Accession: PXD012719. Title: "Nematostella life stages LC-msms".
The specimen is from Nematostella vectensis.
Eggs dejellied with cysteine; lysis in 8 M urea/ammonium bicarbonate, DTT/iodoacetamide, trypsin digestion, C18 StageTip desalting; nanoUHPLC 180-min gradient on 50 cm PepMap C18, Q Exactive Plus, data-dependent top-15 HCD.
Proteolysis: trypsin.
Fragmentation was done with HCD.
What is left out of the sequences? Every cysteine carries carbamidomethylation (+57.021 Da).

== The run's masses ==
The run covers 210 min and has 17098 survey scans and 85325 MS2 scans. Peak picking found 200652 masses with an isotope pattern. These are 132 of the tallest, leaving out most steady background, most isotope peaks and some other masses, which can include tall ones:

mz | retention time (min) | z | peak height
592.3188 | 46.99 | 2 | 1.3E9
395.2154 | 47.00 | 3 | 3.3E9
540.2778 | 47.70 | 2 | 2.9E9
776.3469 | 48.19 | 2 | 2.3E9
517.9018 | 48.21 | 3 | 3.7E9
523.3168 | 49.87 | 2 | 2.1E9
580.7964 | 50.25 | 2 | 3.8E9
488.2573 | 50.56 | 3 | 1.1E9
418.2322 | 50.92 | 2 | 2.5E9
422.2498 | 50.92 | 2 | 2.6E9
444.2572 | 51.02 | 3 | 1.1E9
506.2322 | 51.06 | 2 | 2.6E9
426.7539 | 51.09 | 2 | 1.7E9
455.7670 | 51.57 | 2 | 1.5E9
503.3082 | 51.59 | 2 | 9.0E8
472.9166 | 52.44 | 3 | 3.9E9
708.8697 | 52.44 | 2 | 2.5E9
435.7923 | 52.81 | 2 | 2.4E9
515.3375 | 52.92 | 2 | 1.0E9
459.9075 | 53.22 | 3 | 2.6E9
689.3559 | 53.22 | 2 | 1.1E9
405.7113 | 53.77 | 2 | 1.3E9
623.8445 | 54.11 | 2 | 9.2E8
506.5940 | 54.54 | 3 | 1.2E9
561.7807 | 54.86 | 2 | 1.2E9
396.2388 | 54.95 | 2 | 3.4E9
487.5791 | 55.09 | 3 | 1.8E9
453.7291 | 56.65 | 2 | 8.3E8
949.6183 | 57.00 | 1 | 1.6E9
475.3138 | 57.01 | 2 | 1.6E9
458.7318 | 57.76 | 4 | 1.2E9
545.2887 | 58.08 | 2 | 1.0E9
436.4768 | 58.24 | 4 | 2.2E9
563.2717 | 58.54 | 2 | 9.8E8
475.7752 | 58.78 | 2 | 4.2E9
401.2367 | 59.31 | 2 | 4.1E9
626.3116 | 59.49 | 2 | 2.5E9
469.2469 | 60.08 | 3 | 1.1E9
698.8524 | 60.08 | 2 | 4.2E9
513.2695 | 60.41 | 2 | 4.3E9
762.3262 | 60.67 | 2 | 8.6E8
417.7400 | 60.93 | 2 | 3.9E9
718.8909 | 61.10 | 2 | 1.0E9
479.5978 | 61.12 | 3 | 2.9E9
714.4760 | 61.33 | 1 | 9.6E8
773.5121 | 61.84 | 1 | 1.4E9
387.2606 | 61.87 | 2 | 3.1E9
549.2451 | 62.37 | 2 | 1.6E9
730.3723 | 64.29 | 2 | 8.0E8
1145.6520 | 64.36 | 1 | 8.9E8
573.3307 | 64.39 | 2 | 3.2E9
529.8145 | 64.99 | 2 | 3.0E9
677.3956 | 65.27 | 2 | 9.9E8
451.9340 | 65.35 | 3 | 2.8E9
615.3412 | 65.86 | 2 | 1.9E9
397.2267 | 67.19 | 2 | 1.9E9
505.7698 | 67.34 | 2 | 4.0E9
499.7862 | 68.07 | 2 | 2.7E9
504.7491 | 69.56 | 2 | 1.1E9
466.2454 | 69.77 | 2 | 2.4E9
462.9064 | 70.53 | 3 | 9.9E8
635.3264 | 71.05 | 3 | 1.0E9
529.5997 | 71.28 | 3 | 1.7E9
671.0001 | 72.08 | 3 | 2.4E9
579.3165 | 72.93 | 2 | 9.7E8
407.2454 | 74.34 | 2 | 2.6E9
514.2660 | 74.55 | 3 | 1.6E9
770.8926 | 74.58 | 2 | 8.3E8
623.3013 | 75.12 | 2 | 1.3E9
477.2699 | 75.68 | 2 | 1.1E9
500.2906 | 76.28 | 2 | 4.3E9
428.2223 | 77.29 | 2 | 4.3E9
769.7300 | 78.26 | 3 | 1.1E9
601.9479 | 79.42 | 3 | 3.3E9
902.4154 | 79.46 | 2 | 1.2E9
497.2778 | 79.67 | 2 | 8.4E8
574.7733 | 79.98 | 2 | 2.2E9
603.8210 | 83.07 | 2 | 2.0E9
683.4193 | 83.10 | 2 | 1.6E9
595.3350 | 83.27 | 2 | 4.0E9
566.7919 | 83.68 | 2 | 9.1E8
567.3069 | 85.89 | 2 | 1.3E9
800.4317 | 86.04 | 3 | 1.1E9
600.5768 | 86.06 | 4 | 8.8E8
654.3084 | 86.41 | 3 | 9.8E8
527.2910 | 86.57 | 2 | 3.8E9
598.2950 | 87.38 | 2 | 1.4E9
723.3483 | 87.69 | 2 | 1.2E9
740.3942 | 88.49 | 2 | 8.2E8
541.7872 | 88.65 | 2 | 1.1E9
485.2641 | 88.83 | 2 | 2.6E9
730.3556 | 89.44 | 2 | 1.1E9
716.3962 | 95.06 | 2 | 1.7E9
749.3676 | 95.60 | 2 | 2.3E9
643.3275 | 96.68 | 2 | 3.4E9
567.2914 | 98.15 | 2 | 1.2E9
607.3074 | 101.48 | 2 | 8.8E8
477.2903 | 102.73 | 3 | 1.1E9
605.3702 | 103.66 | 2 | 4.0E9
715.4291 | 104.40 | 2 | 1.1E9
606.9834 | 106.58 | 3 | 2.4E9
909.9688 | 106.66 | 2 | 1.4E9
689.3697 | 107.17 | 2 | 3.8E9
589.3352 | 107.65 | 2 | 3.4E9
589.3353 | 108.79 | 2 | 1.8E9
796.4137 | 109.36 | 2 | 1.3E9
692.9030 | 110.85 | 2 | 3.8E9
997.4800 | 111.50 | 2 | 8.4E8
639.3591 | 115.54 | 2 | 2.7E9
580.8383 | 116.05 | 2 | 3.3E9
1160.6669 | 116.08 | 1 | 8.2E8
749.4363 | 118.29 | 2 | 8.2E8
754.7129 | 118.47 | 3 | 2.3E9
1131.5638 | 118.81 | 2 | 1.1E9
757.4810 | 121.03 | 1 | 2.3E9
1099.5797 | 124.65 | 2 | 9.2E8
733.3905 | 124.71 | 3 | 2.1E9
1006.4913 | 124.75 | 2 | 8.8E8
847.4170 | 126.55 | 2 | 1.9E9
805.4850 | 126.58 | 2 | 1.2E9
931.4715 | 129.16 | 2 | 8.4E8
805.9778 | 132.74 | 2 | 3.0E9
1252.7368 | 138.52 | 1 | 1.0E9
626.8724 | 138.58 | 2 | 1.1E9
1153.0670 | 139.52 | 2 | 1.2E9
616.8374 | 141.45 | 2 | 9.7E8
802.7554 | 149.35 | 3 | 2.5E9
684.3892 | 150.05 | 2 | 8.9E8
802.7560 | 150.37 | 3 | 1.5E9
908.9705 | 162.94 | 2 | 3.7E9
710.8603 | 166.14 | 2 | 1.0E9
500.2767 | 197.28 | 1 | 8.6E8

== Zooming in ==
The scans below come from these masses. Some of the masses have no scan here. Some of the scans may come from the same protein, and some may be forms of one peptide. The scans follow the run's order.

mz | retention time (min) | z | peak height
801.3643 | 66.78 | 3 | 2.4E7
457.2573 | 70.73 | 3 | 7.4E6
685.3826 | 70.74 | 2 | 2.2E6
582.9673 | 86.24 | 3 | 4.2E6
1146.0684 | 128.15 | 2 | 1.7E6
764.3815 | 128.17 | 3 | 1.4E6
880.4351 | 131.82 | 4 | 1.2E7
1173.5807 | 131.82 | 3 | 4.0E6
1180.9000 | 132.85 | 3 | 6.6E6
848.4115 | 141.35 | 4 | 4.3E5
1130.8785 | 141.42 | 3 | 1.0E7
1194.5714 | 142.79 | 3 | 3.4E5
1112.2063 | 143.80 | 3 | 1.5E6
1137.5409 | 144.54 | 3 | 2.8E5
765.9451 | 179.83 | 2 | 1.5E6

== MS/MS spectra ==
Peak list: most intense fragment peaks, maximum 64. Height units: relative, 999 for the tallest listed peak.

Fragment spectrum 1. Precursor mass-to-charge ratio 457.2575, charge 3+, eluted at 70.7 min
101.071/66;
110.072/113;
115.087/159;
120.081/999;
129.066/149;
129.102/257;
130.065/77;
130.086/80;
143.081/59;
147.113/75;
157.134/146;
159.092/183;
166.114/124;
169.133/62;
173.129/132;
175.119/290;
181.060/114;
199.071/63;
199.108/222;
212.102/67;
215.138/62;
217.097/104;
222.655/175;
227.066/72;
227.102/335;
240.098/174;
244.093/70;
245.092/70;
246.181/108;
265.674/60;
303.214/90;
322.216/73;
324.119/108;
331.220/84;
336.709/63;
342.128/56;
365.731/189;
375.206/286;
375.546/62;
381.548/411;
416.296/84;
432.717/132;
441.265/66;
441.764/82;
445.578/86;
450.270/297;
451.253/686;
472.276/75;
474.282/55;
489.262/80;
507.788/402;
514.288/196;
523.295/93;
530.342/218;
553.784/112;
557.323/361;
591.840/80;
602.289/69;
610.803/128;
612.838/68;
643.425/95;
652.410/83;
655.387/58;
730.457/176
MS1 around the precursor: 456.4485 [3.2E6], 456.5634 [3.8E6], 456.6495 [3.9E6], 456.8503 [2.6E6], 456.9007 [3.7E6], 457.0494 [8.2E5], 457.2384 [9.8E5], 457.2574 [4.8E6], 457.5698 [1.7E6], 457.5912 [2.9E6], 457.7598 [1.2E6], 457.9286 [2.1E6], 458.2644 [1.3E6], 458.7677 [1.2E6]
Peptide: QQVDQVLDRLR (prob. 0.99)
Interpreted peaks:
451.253 → precursor-H2O^3+
507.788 → y8^2+
557.323 → y9^2+
450.270 → y7^2+
175.119 → y1
222.655 → y3^2+
240.098 → b2-NH3
441.764 → y7-NH3^2+
612.838 → y10-NH3^2+
441.265 → y7-H2O^2+
101.071 → a1
336.709 → y5^2+
655.387 → y5-NH3

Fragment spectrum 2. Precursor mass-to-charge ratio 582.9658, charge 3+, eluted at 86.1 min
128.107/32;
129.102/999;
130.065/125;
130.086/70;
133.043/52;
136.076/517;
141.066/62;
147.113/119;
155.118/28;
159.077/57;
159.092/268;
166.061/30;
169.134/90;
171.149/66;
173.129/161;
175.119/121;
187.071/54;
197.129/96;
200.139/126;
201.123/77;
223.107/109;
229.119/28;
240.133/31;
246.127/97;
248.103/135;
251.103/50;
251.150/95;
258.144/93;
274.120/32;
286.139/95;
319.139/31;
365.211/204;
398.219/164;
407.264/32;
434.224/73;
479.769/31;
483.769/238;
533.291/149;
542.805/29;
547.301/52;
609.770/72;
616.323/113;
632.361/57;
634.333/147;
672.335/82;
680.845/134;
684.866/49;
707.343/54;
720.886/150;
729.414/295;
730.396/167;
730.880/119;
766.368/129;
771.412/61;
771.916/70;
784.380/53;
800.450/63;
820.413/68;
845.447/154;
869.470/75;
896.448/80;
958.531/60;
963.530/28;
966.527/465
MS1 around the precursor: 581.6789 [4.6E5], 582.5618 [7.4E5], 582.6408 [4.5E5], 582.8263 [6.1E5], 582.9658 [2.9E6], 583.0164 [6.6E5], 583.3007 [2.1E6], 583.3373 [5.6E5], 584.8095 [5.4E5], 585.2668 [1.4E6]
Peptide: IHFPMASYAPVVSAEK (prob. 0.99)
Interpreted peaks:
129.102 → y1-H2O
136.076 → immonium Y
729.414 → y7
365.211 → y7^2+
398.219 → b3
533.291 → y5
766.368 → b7-H2O
147.113 → y1
251.150 → b2
258.144 → y2-H2O
434.224 → y4
130.086 → y1-NH3
800.450 → y8
632.361 → y6
784.380 → b7

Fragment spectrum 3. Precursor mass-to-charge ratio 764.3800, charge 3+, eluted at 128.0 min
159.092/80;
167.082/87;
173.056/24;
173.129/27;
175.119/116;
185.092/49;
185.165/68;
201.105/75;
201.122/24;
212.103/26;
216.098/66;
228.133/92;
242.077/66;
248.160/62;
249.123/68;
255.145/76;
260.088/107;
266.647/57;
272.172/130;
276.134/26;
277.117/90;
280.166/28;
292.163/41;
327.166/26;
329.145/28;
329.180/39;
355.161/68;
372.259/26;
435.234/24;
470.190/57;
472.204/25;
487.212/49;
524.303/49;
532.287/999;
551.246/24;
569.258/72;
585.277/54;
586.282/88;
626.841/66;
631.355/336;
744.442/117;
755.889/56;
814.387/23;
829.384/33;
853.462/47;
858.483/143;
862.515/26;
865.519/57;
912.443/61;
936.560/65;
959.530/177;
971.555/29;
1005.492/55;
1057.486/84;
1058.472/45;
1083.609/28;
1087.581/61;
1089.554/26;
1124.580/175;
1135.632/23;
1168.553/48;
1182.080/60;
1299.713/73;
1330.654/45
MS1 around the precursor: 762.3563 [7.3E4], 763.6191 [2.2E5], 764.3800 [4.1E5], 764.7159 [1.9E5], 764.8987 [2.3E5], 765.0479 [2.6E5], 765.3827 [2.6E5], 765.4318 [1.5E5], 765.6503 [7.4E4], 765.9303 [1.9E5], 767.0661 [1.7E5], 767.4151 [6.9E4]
Peptide: DGSLNVDLNEFQTNLVPYPR (prob. 0.99)
Interpreted peaks:
532.287 → y4
631.355 → y5
959.530 → y8
858.483 → y7
272.172 → y2
744.442 → y6
175.119 → y1
260.088 → b3
228.133 → int(LN)
277.117 → int(EF)
586.282 → b6
1057.486 → b10
255.145 → y2-NH3
569.258 → b6-NH3
355.161 → b4-H2O
249.123 → int(EF-CO)
216.098 → int(TN)
242.077 → b3-H2O
1087.581 → y9
470.190 → b5-NH3
266.647 → y4^2+
487.212 → b5
329.180 → int(TNL)
329.145 → int(NVD)
173.129 → int(SL-CO)
276.134 → int(FQ)
472.204 → int(DLNE)
173.056 → b2
435.234 → y3
201.122 → int(SL)
814.387 → b8

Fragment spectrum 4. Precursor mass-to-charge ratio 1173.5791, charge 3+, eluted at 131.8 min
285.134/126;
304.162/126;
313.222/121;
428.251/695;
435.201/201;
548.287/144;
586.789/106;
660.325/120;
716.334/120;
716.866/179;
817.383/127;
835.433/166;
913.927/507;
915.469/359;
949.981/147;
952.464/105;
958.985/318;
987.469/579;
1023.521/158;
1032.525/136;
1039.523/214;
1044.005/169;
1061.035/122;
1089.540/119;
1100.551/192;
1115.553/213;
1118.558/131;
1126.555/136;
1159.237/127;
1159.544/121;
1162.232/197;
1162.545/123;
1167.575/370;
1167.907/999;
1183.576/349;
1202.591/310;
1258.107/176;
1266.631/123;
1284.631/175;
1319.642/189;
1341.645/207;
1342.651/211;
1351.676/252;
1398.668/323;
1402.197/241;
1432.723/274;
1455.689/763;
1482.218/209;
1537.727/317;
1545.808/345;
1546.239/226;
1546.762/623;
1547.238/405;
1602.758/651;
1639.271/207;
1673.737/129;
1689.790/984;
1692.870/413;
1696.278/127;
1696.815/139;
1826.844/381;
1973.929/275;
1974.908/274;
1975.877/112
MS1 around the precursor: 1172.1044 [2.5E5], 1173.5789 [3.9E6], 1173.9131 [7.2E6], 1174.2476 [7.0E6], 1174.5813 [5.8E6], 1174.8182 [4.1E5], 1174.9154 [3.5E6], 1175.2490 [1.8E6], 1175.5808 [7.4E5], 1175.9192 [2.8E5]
Peptide: KLADQCTGLQGFLIFHSFGGGTGSGFSSLLMER (prob. 0.99)
Interpreted peaks:
1167.907 → precursor-NH3^3+
1689.790 → y17
1455.689 → y15
428.251 → b4
1602.758 → y16
987.469 → y19^2+
913.927 → y18^2+
1692.870 → b15
1826.844 → y18
1167.575 → precursor-H2O^3+
915.469 → b16^2+
1183.576 → y11
1545.808 → b14
1398.668 → y14
958.985 → b17^2+
1537.727 → y29-NH3^2+
1202.591 → y23^2+
1973.929 → y19
1432.723 → b13
1351.676 → y26^2+
1402.197 → y27^2+
1546.239 → y29^2+
1039.523 → y9
1115.553 → b10
1342.651 → b26^2+
1482.218 → y28^2+
1639.271 → y31^2+
1341.645 → y13
435.201 → y3
1100.551 → y21^2+
1319.642 → b12
716.866 → b13^2+
1258.107 → y24-NH3^2+
1284.631 → y12
1044.005 → y20^2+
835.433 → y7
1023.521 → b18-H2O^2+
949.981 → b17-H2O^2+
548.287 → y4
1032.525 → b18^2+
1126.555 → y10
817.383 → b7
304.162 → y2
285.134 → int(FH)
1266.631 → y24^2+
1061.035 → b19^2+
313.222 → b3
716.334 → b6
660.325 → b12^2+
1089.540 → b20^2+
586.789 → b11^2+

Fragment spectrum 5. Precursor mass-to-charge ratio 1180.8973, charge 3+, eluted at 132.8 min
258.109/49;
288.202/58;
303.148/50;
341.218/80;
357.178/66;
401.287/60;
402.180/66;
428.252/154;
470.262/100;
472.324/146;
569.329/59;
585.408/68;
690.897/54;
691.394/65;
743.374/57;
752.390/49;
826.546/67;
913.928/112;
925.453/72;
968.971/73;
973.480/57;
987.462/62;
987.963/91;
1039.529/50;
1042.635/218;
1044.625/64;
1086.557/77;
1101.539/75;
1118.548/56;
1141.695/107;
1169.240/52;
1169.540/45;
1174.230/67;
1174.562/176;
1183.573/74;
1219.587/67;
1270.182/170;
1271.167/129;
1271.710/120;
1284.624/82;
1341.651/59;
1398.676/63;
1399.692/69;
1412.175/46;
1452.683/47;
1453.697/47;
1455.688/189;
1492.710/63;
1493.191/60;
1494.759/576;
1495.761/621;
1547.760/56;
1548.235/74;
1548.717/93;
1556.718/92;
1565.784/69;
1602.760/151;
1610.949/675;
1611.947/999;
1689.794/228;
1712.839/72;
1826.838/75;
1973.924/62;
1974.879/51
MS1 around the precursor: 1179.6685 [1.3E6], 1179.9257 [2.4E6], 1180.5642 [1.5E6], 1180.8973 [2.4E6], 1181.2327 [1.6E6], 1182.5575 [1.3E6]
Peptide: KLADQCSGLQGFFIFHSFGGGTGSGFSSLLMER via the M+2 peak (prob. 0.90)
Interpreted peaks:
1689.794 → y17
1455.688 → y15
1174.562 → precursor-NH3^3+
428.252 → b4
1602.760 → y16
913.928 → y18^2+
987.963 → y19^2+ iso1
1284.624 → y12
1826.838 → y18
1101.539 → b10
1183.573 → y11
968.971 → b17^2+
1712.839 → b15
925.453 → b16^2+
1565.784 → b14
1174.230 → precursor-H2O^3+
1219.587 → y23^2+
1398.676 → y14
987.462 → y19^2+
1973.924 → y19
1341.651 → y13
973.480 → b9
1547.760 → b14-H2O
1039.529 → y9
1453.697 → b13 iso1
1452.683 → b13
1412.175 → y27^2+
1169.540 → b22-H2O^2+

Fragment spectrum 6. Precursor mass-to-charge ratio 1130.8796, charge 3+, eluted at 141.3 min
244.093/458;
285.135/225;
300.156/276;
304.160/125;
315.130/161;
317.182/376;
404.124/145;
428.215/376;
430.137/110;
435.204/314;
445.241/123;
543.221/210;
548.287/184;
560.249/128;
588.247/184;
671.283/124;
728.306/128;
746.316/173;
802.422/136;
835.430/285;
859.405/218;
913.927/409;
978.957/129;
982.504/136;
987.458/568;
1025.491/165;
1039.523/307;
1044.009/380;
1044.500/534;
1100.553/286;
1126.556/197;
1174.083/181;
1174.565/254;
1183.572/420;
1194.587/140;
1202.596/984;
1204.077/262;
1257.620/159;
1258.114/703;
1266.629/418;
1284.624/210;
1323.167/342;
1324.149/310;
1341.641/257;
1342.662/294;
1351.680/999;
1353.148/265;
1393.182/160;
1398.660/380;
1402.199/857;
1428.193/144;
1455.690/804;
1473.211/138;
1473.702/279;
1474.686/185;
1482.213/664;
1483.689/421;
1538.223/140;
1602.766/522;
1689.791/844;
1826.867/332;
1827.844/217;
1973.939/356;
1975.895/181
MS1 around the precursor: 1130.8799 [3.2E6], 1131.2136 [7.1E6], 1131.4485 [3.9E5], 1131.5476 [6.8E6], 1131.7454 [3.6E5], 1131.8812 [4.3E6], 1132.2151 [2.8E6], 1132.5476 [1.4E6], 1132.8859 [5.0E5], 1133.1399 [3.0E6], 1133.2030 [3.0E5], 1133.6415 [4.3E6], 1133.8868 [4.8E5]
Compared with scan 4, the neutral mass is about 128.10 Da lighter. The peaks in common include that scan's y19, y20^2+, y21^2+, y23^2+, y24^2+, y26^2+, y27^2+ and y28^2+. Moved by the same mass, divided by the ion's charge: that scan's b4 to 300.156 (b3 here), b6 to 588.247 (b5 here), b10 to 987.458 (b9 here), b20^2+ to 1025.491 (b19^2+ here).
Peptide: LADQCTGLQGFLIFHSFGGGTGSGFSSLLMER (prob. 0.99)
Interpreted peaks:
1351.680 → y26^2+
1202.596 → y23^2+
1402.199 → y27^2+
1689.791 → y17
1455.690 → y15
1258.114 → y24-NH3^2+
1482.213 → y28^2+
987.458 → b9
1602.766 → y16
244.093 → int(DQ)
1183.572 → y11
1266.629 → y24^2+
913.927 → y18^2+
1044.009 → y20^2+
1398.660 → y14
428.215 → b4
1973.939 → y19
1323.167 → y25^2+
1826.867 → y18
435.204 → y3
1039.523 → y9
1342.662 → y26-H2O^2+
1100.553 → y21^2+
835.430 → y7
1473.702 → y28-NH3^2+
300.156 → b3
1341.641 → y13
285.135 → int(FH)
859.405 → b8
1284.624 → y12
1126.556 → y10
548.287 → y4
588.247 → b5
1174.083 → y22^2+
746.316 → b7
1025.491 → b19^2+
315.130 → int(ADQ)
1393.182 → y27-H2O^2+
1257.620 → y24-H2O^2+
404.124 → int(DQC)
1473.211 → y28-H2O^2+
982.504 → y8
978.957 → y19-NH3^2+
560.249 → a5
728.306 → b7-H2O
304.160 → y2
671.283 → b6-H2O

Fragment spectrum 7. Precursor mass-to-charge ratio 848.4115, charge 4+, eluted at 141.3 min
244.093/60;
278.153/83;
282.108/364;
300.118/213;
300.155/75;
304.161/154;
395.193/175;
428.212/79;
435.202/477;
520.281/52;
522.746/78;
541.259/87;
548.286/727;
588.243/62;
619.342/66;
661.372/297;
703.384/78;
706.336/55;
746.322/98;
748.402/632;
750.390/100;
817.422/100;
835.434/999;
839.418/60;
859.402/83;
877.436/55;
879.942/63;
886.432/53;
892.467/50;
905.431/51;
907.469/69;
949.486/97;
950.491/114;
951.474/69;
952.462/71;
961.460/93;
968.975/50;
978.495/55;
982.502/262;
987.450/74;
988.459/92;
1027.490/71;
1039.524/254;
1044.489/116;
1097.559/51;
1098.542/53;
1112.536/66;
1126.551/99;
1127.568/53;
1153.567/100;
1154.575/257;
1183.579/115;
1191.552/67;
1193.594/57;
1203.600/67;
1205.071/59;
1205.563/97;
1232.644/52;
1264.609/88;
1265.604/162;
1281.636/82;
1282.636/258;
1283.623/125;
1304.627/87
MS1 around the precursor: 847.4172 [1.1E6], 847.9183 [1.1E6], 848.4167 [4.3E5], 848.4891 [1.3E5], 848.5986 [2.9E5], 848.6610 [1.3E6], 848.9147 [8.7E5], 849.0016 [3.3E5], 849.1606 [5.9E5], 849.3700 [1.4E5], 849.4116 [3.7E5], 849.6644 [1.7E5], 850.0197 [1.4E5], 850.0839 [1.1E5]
The same neutral mass as scan 6, in a different charge state and at about the same time. Recurring here: that scan's y2, y3, y4, y7, y8, y9, y10 and y11.
Peptide: LADQCTGLQGFLIFHSFGGGTGSGFSSLLMER (prob. 0.99)
Interpreted peaks:
835.434 → y7
548.286 → y4
748.402 → y6
435.202 → y3
661.372 → y5
982.502 → y8
1039.524 → y9
304.161 → y2
1044.489 → b10
1183.579 → y11
817.422 → y7-H2O
1126.551 → y10
746.322 → b7
1205.563 → b24^2+ iso1
988.459 → b9 iso1
1304.627 → b12
859.402 → b8
428.212 → b4
300.155 → b3
987.450 → b9
1191.552 → b11
588.243 → b5
244.093 → int(DQ)
1205.071 → b24^2+
1193.594 → y23-H2O^2+
886.432 → b16-NH3^2+

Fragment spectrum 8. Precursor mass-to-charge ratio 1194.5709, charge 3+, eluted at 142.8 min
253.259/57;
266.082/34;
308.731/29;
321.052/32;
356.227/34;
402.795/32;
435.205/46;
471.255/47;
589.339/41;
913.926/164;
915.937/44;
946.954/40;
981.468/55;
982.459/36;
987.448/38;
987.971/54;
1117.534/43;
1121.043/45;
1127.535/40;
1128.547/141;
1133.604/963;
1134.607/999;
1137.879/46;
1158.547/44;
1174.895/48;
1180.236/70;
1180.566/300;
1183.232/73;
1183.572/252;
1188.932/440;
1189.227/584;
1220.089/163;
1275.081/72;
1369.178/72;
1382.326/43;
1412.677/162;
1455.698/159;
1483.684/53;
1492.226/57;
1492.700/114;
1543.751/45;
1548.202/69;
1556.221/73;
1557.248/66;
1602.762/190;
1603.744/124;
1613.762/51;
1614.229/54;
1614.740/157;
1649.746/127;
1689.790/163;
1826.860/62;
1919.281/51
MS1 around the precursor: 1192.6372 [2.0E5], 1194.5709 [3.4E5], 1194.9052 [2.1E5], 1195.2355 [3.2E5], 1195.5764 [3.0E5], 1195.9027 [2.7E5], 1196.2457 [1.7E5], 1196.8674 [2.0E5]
Peptide: (+43.01)-KLADQCSGLQGFFIFHSFGGGTGSGFSSLLMER (prob. 0.20) or K(+43.01)LADQCSGLQGFFIFHSFGGGTGSGFSSLLMER (prob. 0.20) or anything else (prob. 0.60)
Localization is not certain.
Interpreted peaks for the first candidate:
1183.572 → y11
1602.762 → y16
913.926 → y18^2+
1689.790 → y17
1455.698 → y15
1556.221 → y29^2+
1275.081 → y24-NH3^2+
1826.860 → y18
1492.226 → y28^2+
981.468 → b17-H2O^2+
1483.684 → y28-NH3^2+
1613.762 → y30^2+
471.255 → b4
435.205 → y3
1121.043 → b20^2+
1117.534 → y21^2+
946.954 → b16^2+
1127.535 → b10-NH3
987.448 → y19^2+
356.227 → b3

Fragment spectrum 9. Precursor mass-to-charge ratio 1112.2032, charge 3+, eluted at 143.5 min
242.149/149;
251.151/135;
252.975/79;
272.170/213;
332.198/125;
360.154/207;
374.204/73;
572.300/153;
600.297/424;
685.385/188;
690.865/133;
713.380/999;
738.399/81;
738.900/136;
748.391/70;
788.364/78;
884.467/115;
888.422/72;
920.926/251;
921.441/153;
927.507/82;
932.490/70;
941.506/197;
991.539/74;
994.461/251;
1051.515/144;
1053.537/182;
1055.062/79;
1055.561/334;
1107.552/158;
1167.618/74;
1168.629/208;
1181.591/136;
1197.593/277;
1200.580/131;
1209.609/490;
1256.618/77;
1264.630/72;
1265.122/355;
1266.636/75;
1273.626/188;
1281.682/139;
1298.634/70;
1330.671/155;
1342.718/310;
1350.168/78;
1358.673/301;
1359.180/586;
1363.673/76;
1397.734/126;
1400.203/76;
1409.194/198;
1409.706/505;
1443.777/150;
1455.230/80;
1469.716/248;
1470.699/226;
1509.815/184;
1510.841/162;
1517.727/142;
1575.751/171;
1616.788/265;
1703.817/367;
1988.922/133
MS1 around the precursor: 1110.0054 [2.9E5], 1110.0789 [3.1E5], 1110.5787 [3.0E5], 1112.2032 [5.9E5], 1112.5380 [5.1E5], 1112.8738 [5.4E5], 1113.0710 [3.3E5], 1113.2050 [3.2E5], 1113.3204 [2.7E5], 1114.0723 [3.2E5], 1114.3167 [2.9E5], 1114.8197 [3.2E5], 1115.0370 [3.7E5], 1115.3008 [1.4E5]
Peptide: LADGCTGLQGFLIFHSFGGGTGSGFTSLLMER via the M+1 peak (prob. 0.90)
Interpreted peaks:
1359.180 → y26^2+ iso1
1409.706 → y27^2+ iso1
1209.609 → y23^2+
1703.817 → y17
1265.122 → y24-NH3^2+
1358.673 → y26^2+
1197.593 → y11
1616.788 → y16
994.461 → y19^2+
920.926 → y18^2+
1469.716 → y15
1409.194 → y27^2+
1273.626 → y24^2+
1053.537 → y9
1107.552 → y21^2+
1517.727 → y29^2+
1200.580 → y23-H2O^2+
788.364 → b8
1350.168 → y26-NH3^2+
1400.203 → y27-H2O^2+
1264.630 → y24-H2O^2+
1298.634 → y12
748.391 → y6

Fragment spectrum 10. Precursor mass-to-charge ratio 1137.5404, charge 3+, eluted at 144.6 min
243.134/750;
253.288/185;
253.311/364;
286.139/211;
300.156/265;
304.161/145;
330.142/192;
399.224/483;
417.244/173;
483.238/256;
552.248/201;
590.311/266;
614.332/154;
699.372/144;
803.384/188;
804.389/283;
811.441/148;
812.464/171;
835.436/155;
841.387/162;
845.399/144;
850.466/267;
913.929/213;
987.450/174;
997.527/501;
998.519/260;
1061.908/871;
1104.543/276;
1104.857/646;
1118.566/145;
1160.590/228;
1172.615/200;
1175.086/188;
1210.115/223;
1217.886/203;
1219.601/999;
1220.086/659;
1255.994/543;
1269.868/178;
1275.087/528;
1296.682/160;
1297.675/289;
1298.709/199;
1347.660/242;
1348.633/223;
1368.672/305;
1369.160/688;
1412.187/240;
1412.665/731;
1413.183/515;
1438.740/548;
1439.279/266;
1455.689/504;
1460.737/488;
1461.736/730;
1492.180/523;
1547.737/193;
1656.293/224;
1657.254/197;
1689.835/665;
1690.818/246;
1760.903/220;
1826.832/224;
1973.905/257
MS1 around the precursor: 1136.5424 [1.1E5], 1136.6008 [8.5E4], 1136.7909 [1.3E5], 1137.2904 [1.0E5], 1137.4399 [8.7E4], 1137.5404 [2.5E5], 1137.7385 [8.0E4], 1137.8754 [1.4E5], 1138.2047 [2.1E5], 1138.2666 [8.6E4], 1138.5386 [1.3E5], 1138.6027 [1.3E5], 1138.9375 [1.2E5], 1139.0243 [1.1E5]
Peptide: LADQCSGLQGFFIFHSFGGGTGSGFSSLLMER (prob. 0.90)
Interpreted peaks:
1219.601 → y23^2+
1275.087 → y24-NH3^2+
1492.180 → y28^2+
1455.689 → y15
1368.672 → y26^2+
300.156 → b3
1973.905 → y19
483.238 → y8-NH3^2+
1412.187 → y27^2+
1826.832 → y18
913.929 → y18^2+
1547.737 → y29-NH3^2+
987.450 → y19^2+
835.436 → y7
304.161 → y2
845.399 → b8

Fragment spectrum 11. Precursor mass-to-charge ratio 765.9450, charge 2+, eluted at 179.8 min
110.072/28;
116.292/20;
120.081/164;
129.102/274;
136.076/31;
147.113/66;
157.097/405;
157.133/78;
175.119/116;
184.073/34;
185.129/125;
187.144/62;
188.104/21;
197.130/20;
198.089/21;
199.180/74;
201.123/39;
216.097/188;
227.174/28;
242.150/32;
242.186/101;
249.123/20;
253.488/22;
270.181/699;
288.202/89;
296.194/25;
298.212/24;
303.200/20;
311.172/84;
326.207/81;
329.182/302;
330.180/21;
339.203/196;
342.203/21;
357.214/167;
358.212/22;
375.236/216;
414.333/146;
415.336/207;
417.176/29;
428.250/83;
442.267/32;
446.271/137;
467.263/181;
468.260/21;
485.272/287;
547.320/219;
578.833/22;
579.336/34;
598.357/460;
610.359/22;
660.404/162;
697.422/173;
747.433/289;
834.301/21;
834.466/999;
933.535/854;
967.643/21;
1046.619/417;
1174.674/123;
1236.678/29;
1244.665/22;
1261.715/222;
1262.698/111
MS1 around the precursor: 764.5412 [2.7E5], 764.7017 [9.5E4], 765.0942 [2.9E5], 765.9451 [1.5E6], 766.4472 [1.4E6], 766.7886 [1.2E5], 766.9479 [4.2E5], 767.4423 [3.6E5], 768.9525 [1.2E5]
Peptide: (+43.01)-LISQLVSSITASLR (prob. 0.90)
Interpreted peaks:
834.466 → y8
933.535 → y9
270.181 → b2
598.357 → b5
1046.619 → y10
157.097 → b1
329.182 → int(ISQ)
747.433 → y7
485.272 → b4
129.102 → a1
1261.715 → y12
547.320 → y5
375.236 → y3
339.203 → b3-H2O
216.097 → int(SQ)
697.422 → b6
357.214 → b3
660.404 → y6
446.271 → y4
1174.674 → y11
175.119 → y1
242.186 → a2
288.202 → y2
311.172 → int(ISQ-H2O)
428.250 → int(SQLV)
201.123 → int(IS)
579.336 → y11-NH3^2+
242.150 → int(QL)
442.267 → int(ISQL)
578.833 → y11-H2O^2+
358.212 → y3-NH3
198.089 → int(SQ-H2O)
188.104 → int(SQ-CO)

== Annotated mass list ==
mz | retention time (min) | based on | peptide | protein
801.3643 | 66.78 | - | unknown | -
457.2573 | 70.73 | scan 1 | QQVDQVLDRLR | Tubulin alpha chain (A7S3G2)
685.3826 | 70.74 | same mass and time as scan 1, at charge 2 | QQVDQVLDRLR | Tubulin alpha chain (A7S3G2)
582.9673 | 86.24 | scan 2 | IHFPMASYAPVVSAEK | a variant or close relative of Tubulin alpha chain (A7S3G2)
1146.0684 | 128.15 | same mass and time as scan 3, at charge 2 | DGSLNVDLNEFQTNLVPYPR | Tubulin alpha chain (A7S3G2)
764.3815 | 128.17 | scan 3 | DGSLNVDLNEFQTNLVPYPR | Tubulin alpha chain (A7S3G2)
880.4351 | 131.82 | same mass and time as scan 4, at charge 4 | KLADQCTGLQGFLIFHSFGGGTGSGFSSLLMER | a variant or close relative of Tubulin alpha chain (A7S3G2)
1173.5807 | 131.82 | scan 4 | KLADQCTGLQGFLIFHSFGGGTGSGFSSLLMER | a variant or close relative of Tubulin alpha chain (A7S3G2)
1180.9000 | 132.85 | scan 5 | KLADQCSGLQGFFIFHSFGGGTGSGFSSLLMER via the M+2 peak | Tubulin alpha chain (A7S3G2)
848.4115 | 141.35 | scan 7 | LADQCTGLQGFLIFHSFGGGTGSGFSSLLMER | a variant or close relative of Tubulin alpha chain (A7S3G2)
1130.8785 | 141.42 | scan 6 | LADQCTGLQGFLIFHSFGGGTGSGFSSLLMER | a variant or close relative of Tubulin alpha chain (A7S3G2)
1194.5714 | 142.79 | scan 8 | (+43.01)-KLADQCSGLQGFFIFHSFGGGTGSGFSSLLMER (only a guess) | Tubulin alpha chain (A7S3G2), if the peptide is right
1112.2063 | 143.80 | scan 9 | LADGCTGLQGFLIFHSFGGGTGSGFTSLLMER via the M+1 peak | a variant or close relative of Tubulin alpha chain (A7S3G2)
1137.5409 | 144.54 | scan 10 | LADQCSGLQGFFIFHSFGGGTGSGFSSLLMER | Tubulin alpha chain (A7S3G2)
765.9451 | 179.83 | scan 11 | (+43.01)-LISQLVSSITASLR | a variant or close relative of Tubulin alpha chain (A7S3G2)

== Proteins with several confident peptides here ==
- Scans 1, 2, 3, 4, 5, 6, 7, 9, 10 and 11: 9 peptides of Tubulin alpha chain (NEMVEDRAFT_v1g242597, A7S3G2) or of its close relatives. Scan 8 may belong here too.